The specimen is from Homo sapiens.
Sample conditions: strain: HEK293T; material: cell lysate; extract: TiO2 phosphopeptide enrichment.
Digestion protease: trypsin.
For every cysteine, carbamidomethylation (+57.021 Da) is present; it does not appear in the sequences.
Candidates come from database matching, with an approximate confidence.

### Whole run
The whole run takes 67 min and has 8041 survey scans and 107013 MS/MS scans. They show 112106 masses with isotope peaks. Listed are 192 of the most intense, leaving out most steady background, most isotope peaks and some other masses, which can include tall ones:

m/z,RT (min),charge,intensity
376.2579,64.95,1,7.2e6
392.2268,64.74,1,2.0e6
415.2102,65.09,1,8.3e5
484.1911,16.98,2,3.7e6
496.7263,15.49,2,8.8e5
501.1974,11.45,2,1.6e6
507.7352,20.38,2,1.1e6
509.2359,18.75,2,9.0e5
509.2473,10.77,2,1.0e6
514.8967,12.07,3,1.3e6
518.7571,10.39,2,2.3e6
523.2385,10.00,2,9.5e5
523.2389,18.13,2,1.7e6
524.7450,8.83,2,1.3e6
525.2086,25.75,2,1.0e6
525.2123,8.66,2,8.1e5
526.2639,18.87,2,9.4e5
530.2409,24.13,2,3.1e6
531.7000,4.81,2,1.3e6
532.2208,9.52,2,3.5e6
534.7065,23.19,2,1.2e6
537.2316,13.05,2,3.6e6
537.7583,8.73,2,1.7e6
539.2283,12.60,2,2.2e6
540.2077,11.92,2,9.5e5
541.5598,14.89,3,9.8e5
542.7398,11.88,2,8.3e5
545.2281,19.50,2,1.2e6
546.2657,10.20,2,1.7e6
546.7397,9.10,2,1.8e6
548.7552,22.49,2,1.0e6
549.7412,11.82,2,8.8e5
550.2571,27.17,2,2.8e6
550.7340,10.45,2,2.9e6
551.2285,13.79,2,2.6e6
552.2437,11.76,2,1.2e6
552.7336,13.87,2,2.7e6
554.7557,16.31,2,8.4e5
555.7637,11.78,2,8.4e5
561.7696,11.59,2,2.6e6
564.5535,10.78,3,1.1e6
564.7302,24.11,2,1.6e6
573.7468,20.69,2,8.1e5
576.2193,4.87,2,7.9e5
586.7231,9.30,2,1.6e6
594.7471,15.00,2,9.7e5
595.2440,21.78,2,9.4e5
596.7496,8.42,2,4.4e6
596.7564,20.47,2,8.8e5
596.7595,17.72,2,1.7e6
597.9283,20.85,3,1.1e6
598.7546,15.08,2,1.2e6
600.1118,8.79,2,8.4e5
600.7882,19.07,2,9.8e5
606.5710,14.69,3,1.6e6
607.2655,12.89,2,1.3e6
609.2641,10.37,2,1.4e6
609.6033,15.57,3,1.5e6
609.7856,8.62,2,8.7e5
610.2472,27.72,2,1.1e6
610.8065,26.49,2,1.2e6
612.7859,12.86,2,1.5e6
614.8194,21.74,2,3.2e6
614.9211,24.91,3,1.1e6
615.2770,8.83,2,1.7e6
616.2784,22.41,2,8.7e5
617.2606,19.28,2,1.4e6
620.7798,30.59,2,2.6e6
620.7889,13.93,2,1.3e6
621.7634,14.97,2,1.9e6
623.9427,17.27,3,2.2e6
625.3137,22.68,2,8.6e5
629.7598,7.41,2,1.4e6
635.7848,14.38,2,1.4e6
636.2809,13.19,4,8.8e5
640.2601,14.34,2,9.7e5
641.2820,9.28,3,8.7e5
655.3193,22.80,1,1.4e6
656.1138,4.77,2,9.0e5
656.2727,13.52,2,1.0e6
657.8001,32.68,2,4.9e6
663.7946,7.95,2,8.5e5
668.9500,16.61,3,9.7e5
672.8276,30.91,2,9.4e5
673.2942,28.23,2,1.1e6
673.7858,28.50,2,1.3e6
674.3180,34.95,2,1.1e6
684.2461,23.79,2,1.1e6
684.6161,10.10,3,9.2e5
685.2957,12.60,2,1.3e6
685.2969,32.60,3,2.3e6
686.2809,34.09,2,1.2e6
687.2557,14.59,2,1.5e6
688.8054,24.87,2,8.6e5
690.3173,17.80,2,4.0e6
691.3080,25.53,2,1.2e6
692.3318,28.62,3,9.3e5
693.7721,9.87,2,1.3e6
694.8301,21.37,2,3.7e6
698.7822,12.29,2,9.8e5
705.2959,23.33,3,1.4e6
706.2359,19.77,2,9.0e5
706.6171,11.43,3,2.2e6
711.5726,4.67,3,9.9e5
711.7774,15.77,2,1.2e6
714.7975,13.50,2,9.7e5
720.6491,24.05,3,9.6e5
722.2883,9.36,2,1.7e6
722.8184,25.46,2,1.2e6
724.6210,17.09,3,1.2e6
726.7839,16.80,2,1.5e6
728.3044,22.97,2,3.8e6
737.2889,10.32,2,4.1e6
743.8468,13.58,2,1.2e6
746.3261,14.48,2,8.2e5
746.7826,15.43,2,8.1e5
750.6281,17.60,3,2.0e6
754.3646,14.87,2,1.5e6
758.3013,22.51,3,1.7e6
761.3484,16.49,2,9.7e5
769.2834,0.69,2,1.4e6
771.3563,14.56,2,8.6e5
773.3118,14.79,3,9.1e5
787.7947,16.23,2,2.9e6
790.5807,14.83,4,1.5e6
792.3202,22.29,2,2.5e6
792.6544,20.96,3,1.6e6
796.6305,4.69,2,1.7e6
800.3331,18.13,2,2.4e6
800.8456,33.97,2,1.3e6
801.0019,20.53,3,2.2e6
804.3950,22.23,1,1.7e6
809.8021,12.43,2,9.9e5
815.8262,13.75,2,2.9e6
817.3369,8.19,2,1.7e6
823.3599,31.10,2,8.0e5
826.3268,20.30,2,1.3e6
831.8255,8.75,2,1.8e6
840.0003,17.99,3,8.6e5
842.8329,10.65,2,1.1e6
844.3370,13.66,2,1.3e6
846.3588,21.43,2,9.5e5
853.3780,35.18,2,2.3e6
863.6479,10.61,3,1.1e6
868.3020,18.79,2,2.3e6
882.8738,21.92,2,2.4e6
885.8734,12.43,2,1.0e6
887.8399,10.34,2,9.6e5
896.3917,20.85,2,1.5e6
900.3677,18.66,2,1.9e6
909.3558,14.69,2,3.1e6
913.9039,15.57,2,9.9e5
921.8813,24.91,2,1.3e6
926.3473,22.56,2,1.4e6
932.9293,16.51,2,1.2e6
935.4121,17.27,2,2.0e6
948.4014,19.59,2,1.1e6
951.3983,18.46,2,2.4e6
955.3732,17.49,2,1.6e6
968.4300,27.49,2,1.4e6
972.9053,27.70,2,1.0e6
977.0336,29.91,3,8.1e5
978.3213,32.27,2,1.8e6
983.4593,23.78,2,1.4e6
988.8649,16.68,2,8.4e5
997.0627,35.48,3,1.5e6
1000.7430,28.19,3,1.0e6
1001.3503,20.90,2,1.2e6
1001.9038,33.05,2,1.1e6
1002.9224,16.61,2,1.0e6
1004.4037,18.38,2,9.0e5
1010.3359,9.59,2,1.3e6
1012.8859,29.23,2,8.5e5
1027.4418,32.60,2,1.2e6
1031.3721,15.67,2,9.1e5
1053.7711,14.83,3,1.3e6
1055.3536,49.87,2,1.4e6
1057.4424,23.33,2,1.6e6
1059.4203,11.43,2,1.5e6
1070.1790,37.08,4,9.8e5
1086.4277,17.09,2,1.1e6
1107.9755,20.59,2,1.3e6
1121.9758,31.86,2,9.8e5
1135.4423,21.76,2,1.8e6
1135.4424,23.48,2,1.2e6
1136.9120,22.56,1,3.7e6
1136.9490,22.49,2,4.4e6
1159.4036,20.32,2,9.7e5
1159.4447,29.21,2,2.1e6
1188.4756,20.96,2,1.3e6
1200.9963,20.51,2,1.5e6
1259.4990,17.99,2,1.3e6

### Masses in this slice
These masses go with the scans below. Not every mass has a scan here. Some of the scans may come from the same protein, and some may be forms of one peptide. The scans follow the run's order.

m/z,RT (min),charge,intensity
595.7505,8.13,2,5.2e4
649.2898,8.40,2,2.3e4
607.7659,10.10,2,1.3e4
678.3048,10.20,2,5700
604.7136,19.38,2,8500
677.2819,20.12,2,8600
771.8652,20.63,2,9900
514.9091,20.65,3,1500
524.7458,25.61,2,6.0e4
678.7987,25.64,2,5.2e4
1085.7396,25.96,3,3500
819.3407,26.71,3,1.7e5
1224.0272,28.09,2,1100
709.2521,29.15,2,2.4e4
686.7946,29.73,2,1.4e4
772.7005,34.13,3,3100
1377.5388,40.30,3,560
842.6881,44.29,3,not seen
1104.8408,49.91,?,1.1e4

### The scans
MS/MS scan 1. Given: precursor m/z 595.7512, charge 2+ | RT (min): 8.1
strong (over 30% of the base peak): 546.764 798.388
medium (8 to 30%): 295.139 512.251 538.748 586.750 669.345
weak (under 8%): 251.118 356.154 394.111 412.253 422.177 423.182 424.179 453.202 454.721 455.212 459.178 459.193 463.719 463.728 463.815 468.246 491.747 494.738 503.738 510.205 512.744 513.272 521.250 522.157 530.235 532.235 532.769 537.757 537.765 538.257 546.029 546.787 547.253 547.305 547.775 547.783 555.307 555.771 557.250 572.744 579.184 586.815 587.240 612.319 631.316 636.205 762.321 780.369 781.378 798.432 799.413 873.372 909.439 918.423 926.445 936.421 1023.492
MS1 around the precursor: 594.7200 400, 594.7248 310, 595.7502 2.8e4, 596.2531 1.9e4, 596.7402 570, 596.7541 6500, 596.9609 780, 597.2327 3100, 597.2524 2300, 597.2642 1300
Identified fragments: y5 555.307; y6 612.319; y7 669.345; y8 798.388; y9 926.445; y9²⁺ 463.728; y10 1023.492; y10²⁺ 512.251; b4 522.157; b5 579.184; b6 636.205; y8-H2O 780.369; y9-H2O²⁺ 454.721; y9-NH3²⁺ 455.212; y10-NH3²⁺ 503.738; b3-H3PO4 295.139; b4-H3PO4 424.179; b8-H3PO4 762.321; b10-H3PO4 918.423; prec-H3PO4²⁺ 546.764; prec-H2O²⁺ 586.750; prec-NH3²⁺ 587.240
Interpretation: S(ph)PQEGGSHVGR
Est. probability: 0.99
Source protein: Protein FAM110B (FAM110B, Q8TC76)

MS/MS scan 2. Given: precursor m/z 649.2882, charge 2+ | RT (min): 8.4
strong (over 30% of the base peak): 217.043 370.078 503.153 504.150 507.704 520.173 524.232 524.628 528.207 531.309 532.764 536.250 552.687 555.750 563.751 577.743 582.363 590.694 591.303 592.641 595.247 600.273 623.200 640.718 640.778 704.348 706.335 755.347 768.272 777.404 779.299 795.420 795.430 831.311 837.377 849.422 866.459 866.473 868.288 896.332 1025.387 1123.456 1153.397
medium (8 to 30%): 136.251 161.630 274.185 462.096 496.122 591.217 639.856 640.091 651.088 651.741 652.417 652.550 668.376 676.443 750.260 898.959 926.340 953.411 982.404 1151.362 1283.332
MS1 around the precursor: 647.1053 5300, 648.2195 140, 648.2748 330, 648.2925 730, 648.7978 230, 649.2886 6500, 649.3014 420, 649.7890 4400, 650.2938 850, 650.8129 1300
Identified fragments: y2 274.185; y6 795.420; y7 866.459; b4 503.153; b6 768.272; b7 896.332; b9 1123.456; y7-NH3 849.422; b6-H2O 750.260; prec-NH3²⁺ 640.778
Interpretation: TSY(ph)AQHQQVR
Est. probability: 0.95
Source protein: Small ribosomal subunit protein eS1 (RPS3A, P61247)

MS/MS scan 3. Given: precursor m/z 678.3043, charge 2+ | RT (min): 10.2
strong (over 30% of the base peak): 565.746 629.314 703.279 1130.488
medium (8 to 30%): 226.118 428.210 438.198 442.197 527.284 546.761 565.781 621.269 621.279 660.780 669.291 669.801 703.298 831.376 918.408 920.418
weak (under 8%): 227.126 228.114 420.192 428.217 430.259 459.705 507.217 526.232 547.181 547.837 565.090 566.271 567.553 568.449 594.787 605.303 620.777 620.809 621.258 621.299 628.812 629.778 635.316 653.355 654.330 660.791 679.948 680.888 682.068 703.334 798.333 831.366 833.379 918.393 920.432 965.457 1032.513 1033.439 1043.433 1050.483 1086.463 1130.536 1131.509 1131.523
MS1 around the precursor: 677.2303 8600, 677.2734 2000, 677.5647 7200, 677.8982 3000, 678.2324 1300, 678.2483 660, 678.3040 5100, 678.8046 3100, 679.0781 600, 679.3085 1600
Identified fragments: y5 703.279; y6 831.376; y7 918.408; y7²⁺ 459.705; y8 1033.439; y9 1130.488; y9²⁺ 565.746; y10²⁺ 629.778; b2 226.118; b4 438.198; y10-H2O²⁺ 620.777; y10-NH3²⁺ 621.258; b4-H2O 420.192; b5-H2O 507.217; b6-H2O 635.316; prec-H3PO4²⁺ 629.314; prec-H2O²⁺ 669.291; internal PDSK 428.217
Interpretation: PQPDSKPTY(ph)SR
Est. probability: 0.85
Alternative assignments: PQPDSKPTYS(ph)R (prob. 0.10)
Source protein: Bromodomain adjacent to zinc finger domain protein 1A (BAZ1A, Q9NRL2)

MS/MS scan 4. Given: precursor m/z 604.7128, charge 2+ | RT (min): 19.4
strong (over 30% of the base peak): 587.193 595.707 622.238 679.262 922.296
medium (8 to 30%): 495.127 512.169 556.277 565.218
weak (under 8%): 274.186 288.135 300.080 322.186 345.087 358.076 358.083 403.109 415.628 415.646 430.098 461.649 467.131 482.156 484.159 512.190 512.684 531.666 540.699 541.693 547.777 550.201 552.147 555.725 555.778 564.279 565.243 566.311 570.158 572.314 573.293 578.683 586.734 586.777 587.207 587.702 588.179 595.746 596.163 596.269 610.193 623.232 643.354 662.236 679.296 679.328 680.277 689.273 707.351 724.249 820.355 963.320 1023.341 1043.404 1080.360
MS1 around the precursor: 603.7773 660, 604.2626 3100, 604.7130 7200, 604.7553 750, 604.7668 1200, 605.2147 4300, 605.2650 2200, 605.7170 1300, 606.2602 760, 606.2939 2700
Identified fragments: y2 322.186; y3 565.218; y4 622.238; y5 679.262; y6 922.296; y6²⁺ 461.649; y7 1023.341; y7²⁺ 512.169; y8 1080.360; b5 587.193; y5-NH3 662.236; b5-NH3 570.158; prec-H3PO4²⁺ 555.725; prec-H2O²⁺ 595.707; internal TY(ph) 345.087; internal Y(ph)GG 358.083
Interpretation: QGTY(ph)GGY(ph)FR
Est. probability: 0.99
Source protein: Eukaryotic translation initiation factor 3 subunit C-like protein (EIF3CL, B5ME19) (or a close relative)

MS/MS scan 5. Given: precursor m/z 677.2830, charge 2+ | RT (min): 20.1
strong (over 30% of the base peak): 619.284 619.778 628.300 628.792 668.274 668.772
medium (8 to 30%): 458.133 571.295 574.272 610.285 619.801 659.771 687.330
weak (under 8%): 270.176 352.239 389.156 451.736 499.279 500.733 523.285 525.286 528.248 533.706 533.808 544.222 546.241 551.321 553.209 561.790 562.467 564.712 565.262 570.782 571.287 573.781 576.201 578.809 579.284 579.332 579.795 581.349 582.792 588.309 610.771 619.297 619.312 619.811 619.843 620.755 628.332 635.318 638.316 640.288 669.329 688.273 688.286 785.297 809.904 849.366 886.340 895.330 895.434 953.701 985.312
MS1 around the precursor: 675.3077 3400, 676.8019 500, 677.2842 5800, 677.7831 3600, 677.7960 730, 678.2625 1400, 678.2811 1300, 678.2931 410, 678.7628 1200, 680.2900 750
Identified fragments: y4 528.248; y5 688.273; y7-H3PO4 886.340; b3-H2O 352.239; b7-H3PO4 895.330; prec-H3PO4²⁺ 628.300; prec-H2O²⁺ 668.274; prec-NH3²⁺ 668.772
Interpretation: QKLS(ph)ECS(ph)LTK
Est. probability: 0.55
Alternative assignments: QKLS(ph)ECSLT(ph)K (prob. 0.30)
Source protein: Pseudouridylate synthase 7 homolog (PUS7, Q96PZ0)

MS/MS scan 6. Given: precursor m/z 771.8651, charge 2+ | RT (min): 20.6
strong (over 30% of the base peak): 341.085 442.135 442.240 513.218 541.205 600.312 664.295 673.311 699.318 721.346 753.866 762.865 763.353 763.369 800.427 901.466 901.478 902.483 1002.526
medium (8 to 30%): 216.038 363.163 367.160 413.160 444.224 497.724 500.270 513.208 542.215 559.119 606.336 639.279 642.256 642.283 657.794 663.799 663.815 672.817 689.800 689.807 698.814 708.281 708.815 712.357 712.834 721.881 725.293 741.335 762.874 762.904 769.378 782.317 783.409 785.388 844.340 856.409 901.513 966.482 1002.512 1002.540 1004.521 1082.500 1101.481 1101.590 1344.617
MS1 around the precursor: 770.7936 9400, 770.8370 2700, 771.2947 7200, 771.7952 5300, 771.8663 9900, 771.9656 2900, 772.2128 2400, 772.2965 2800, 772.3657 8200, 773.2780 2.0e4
Identified fragments: y4 442.240; y6 600.312; y8 800.427; y9 901.478; y10 1002.526; y11 1101.590; y12 1344.617; y12²⁺ 672.817; y13²⁺ 721.346; b3 442.135; b4 541.205; b5 642.256; b7 844.340; b10 1101.481; b13²⁺ 698.814; y8-NH3 783.409; y12-H2O²⁺ 663.815; y12-NH3²⁺ 664.295; y13-NH3²⁺ 712.834; b6-H2O 725.293; b13-H2O²⁺ 689.807; a4 513.208; prec-H2O²⁺ 762.865; prec-NH3²⁺ 763.353; b13²⁺+i 699.318; y9+i 902.483
Interpretation: TPY(ph)VTTTVSAHSAK
Est. probability: 0.99
Source protein: Gamma-tubulin complex component 2 (TUBGCP2, Q9BSJ2)

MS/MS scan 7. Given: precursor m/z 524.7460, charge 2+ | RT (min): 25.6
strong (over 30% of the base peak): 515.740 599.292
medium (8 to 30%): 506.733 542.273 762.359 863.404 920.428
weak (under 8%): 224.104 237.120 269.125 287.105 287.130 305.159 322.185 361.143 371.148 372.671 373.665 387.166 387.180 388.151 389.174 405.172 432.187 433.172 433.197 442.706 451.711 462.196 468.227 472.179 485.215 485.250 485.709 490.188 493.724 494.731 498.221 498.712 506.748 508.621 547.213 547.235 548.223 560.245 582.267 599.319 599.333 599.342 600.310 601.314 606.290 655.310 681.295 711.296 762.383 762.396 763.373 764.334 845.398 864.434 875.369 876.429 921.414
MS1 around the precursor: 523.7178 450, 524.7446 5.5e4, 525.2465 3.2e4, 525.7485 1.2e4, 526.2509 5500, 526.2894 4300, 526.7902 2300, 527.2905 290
Against scan 4, the neutral mass is about 159.93 Da lighter. Shared peaks include that scan's y2. Shifted by that mass: that scan's y6 to 762.359, y7 to 863.404, y8 to 920.428.
Identified fragments: y2 322.185; y3 485.250; y4 542.273; y5 599.292; y6 762.359; y7 863.404; y8 920.428; b3 287.130; y2-NH3 305.159; y3-NH3 468.227; y5-NH3 582.267; y7-H2O 845.398; y8-H2O²⁺ 451.711; b3-H2O 269.125; b4-H2O 432.187; b4-NH3 433.172; b5-NH3 490.188; b6-NH3 547.213; prec-H2O²⁺ 515.740
Interpretation: QGTYGGYFR
Est. probability: 0.99
Source protein: Eukaryotic translation initiation factor 3 subunit C-like protein (EIF3CL, B5ME19) (or a close relative)

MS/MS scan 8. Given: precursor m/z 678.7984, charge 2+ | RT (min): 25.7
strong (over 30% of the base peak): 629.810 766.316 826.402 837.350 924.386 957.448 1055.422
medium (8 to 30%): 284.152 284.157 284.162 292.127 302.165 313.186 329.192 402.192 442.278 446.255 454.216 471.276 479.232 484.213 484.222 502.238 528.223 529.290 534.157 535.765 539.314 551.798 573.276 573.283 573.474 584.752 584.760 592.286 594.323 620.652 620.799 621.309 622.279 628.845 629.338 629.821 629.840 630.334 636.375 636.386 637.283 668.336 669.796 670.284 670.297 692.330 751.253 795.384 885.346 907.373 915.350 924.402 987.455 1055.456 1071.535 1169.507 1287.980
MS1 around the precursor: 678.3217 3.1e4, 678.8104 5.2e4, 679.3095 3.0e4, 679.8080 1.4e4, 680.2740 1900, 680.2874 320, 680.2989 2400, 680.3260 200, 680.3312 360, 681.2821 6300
Identified fragments: y6 766.316; y7 837.350; y8 924.386; y9 1055.422; y9²⁺ 528.223; y10²⁺ 584.760; b3 302.165; y6-H3PO4 668.336; y8-H3PO4 826.402; y8-NH3 907.373; y9-H3PO4 957.448; y9-H3PO4²⁺ 479.232; y10-H3PO4²⁺ 535.765; b3-H2O 284.162; b5-H2O 502.238; b6-H2O 573.276; b10-H3PO4 987.455; prec-H3PO4²⁺ 629.810; prec-H2O²⁺ 669.796; prec-NH3²⁺ 670.284; prec-H2O²⁺+i 670.297
Interpretation: TSLMSAES(ph)PTPR
Est. probability: 0.50
Alternative assignments: TSLMSAESPT(ph)PR (prob. 0.50)
Source protein: Presenilin-2 (PSEN2, P49810)

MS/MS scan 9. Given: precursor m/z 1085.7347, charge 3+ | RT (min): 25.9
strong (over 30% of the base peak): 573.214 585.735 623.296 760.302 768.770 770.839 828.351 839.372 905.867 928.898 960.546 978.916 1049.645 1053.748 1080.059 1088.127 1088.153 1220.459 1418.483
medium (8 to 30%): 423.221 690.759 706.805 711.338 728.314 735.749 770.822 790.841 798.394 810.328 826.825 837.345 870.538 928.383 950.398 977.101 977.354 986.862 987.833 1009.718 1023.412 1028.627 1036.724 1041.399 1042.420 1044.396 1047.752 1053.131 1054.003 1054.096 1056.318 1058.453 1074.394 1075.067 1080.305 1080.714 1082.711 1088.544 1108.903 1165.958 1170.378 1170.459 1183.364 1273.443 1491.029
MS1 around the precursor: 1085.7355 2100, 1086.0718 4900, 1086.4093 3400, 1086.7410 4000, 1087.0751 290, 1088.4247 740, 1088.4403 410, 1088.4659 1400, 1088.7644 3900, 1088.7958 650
Identified fragments: y3 423.221; y5 623.296; y9 1042.420; y10 1170.459; y10²⁺ 585.735; y12²⁺ 706.805; y13²⁺ 770.839; y21²⁺ 1220.459; b5 573.214; prec-NH3³⁺ 1080.059
Interpretation: EGQEENETCS(ph)GGNENQELQDGCSEAFEK
Est. probability: 0.65
Alternative assignments: EGQEENET(ph)CSGGNENQELQDGCSEAFEK (prob. 0.25)
Source protein: Elongation factor-like GTPase 1 (EFL1, Q7Z2Z2)

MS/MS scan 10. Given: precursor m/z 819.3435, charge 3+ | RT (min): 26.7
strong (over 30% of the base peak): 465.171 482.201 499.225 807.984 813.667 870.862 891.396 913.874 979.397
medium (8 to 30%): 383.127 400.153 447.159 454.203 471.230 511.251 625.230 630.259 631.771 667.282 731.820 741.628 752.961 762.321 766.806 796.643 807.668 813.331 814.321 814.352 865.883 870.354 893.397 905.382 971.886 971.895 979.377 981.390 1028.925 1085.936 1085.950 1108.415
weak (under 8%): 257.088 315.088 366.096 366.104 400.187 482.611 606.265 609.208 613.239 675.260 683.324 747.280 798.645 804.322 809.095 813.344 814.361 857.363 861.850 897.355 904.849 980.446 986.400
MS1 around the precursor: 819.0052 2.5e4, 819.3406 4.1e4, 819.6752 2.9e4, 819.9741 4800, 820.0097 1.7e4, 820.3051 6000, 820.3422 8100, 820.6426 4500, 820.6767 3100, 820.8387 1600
Identified fragments: y6 606.265; y9 891.396; y11²⁺ 631.771; y12²⁺ 667.282; y14²⁺ 813.331; y15²⁺ 870.354; y16²⁺ 913.874; y17²⁺ 979.397; y18²⁺ 1028.925; y19²⁺ 1085.950; b4 400.153; b5 499.225; b6 630.259; y14-H2O²⁺ 804.322; y15-NH3²⁺ 861.850; b4-NH3 383.127; b5-NH3 482.201; b6-NH3 613.239; b8-NH3 814.321; b18-NH3²⁺ 981.390; a5 471.230; prec-NH3³⁺ 813.667
Interpretation: GNNNVMSNYEAY(ph)KPSTGAMGDR
Est. probability: 0.90
Source protein: ATP-dependent RNA helicase DDX42 (DDX42, Q86XP3)

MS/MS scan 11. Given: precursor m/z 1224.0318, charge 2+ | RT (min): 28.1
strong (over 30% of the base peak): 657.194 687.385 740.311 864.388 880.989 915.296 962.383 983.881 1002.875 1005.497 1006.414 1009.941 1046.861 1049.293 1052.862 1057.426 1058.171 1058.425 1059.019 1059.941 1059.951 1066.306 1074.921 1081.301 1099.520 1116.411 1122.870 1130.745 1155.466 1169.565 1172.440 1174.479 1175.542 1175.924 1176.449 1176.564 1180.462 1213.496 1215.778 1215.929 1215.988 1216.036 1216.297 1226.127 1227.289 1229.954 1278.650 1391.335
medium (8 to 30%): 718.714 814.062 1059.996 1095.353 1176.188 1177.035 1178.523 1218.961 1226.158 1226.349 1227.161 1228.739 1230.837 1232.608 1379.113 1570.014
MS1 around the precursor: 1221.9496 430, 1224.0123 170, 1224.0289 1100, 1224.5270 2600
Identified fragments: no assignments
Interpretation: no peptide assigned

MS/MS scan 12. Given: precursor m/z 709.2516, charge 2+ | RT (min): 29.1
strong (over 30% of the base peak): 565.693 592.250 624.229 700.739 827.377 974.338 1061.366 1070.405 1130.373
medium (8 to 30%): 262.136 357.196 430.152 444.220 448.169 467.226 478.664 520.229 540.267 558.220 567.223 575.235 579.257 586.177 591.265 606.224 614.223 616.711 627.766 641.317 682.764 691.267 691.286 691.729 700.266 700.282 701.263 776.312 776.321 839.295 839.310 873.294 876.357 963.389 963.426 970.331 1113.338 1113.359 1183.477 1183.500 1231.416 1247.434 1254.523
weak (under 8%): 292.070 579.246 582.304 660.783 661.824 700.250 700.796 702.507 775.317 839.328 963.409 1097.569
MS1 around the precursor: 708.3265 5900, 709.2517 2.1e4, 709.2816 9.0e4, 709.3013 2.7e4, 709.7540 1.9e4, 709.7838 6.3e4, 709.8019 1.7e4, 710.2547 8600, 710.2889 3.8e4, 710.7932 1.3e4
Identified fragments: y3 467.226; y5 839.295; y6 970.331; y7 1130.373; y7²⁺ 565.693; y8 1231.416; b3 448.169; y7-NH3 1113.338; b3-H2O 430.152; prec-H2O²⁺ 700.250; prec-NH3²⁺ 700.739
Interpretation: WTCMEY(ph)YER
Est. probability: 0.95
Source protein: TSC22 domain family protein 2 (TSC22D2, O75157)

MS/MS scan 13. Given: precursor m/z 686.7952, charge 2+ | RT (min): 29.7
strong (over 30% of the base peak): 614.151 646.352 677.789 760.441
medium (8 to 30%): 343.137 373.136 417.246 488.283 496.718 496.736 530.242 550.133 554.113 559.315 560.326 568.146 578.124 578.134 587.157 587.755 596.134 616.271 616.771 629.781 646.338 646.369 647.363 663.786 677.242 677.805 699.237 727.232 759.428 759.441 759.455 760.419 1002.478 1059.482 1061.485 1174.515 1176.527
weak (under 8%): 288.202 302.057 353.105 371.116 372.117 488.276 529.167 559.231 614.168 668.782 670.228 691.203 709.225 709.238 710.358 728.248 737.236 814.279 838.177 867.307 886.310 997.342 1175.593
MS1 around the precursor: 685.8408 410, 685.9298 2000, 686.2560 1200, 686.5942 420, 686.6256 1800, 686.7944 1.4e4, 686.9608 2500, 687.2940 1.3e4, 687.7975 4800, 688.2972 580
Identified fragments: no assignments
Interpretation: none found

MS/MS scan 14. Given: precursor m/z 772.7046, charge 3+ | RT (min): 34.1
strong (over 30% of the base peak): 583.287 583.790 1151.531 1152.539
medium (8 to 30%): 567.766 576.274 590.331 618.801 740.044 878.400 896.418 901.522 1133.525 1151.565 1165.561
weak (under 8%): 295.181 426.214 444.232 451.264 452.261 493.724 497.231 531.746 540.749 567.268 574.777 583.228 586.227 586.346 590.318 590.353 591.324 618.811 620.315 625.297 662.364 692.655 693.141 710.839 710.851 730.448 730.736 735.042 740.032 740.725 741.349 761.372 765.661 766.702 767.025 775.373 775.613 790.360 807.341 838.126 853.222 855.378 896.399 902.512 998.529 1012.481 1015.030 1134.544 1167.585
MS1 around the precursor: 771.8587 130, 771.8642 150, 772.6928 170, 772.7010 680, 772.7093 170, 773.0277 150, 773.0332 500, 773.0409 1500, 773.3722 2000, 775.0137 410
Identified fragments: y5 590.331; y8 901.522; y8²⁺ 451.264; y10 1165.561; y10²⁺ 583.287; y11²⁺ 618.801; y13²⁺ 710.851; y14²⁺ 775.373; b8 896.418; b9²⁺ 497.231; b10²⁺ 540.749; b11 1151.531; b11²⁺ 576.274; b15²⁺ 807.341; y10-NH3²⁺ 574.777; b4-H2O 426.214; b6-H2O 620.315; b8-H2O 878.400; b10-H2O²⁺ 531.746; b11-H2O 1133.525; b11-H2O²⁺ 567.268; b11-NH3²⁺ 567.766; b16-NH3²⁺ 855.378; prec-H3PO4³⁺ 740.044; prec-H2O³⁺ 766.702; prec-NH3³⁺ 767.025; y10²⁺+i 583.790; b11+i 1152.539
Interpretation: EASRPPEEPSAPS(ph)PTLPAQFK
Est. probability: 0.85
Source protein: Negative elongation factor A (NELFA, Q9H3P2)

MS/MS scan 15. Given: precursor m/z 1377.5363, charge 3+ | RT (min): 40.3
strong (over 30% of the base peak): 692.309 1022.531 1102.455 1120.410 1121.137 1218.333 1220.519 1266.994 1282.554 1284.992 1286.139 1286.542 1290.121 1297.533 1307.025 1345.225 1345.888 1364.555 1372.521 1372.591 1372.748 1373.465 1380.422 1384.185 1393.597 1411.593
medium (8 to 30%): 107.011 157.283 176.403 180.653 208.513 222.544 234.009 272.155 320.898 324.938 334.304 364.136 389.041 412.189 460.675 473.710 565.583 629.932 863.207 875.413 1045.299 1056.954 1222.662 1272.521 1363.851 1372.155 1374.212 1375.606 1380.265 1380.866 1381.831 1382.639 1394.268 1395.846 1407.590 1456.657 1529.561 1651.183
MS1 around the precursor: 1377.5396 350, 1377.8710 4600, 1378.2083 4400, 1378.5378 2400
Identified fragments: no assignments
Interpretation: unassigned

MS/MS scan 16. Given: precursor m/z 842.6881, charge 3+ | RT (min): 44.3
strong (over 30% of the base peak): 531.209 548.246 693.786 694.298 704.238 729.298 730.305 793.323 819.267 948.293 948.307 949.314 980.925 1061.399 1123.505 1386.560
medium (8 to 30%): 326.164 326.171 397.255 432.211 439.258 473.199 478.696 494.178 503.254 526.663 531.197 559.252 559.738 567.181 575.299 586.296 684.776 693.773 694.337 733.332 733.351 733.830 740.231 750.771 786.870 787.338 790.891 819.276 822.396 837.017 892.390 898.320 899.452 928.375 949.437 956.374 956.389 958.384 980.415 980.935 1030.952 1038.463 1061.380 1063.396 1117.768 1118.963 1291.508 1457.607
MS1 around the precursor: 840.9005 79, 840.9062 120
Identified fragments: y5 704.238; y6 819.267; y7 948.307; y8 1061.399; y8²⁺ 531.197; y11 1386.560; y11²⁺ 693.786; y12 1457.607; y12²⁺ 729.298; y16²⁺ 980.415; y17²⁺ 1030.952; b7 793.323; b8 956.389; y11-H2O²⁺ 684.776; prec-NH3³⁺ 837.017; internal PEV 326.171; internal PEVL 439.258; internal PEYL 503.254; y16²⁺+i 980.925
Interpretation: TFCGTPEYLAPEVLEDNDY(ph)GR
Est. probability: 0.99
Source protein: RAC-beta serine/threonine-protein kinase (AKT2, P31751) (or a close relative)

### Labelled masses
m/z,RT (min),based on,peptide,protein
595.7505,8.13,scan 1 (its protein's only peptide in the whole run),S(ph)PQEGGSHVGR,FAM110B (rests on one peptide)
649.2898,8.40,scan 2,TSY(ph)AQHQQVR,RPS3A
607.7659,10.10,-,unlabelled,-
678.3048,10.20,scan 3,PQPDSKPTY(ph)SR (site uncertain),BAZ1A
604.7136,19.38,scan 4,QGTY(ph)GGY(ph)FR,EIF3CL (or a close relative)
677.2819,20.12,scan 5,QKLS(ph)ECS(ph)LTK (site uncertain),PUS7
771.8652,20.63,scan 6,TPY(ph)VTTTVSAHSAK,TUBGCP2
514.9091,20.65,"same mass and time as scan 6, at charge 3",TPY(ph)VTTTVSAHSAK,TUBGCP2
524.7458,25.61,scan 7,QGTYGGYFR,EIF3CL (or a close relative)
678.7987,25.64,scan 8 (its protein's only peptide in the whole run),TSLMSAES(ph)PTPR (site uncertain),PSEN2 (rests on one peptide)
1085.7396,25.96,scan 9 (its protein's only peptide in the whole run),EGQEENETCS(ph)GGNENQELQDGCSEAFEK (site uncertain),EFL1 (rests on one peptide)
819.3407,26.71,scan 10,GNNNVMSNYEAY(ph)KPSTGAMGDR,DDX42
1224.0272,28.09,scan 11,unlabelled,-
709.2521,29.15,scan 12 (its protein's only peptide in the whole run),WTCMEY(ph)YER,TSC22D2 (rests on one peptide)
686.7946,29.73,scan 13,unlabelled,-
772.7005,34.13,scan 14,EASRPPEEPSAPS(ph)PTLPAQFK,NELFA
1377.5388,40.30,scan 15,unlabelled,-
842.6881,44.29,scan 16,TFCGTPEYLAPEVLEDNDY(ph)GR,AKT2 (or a close relative)
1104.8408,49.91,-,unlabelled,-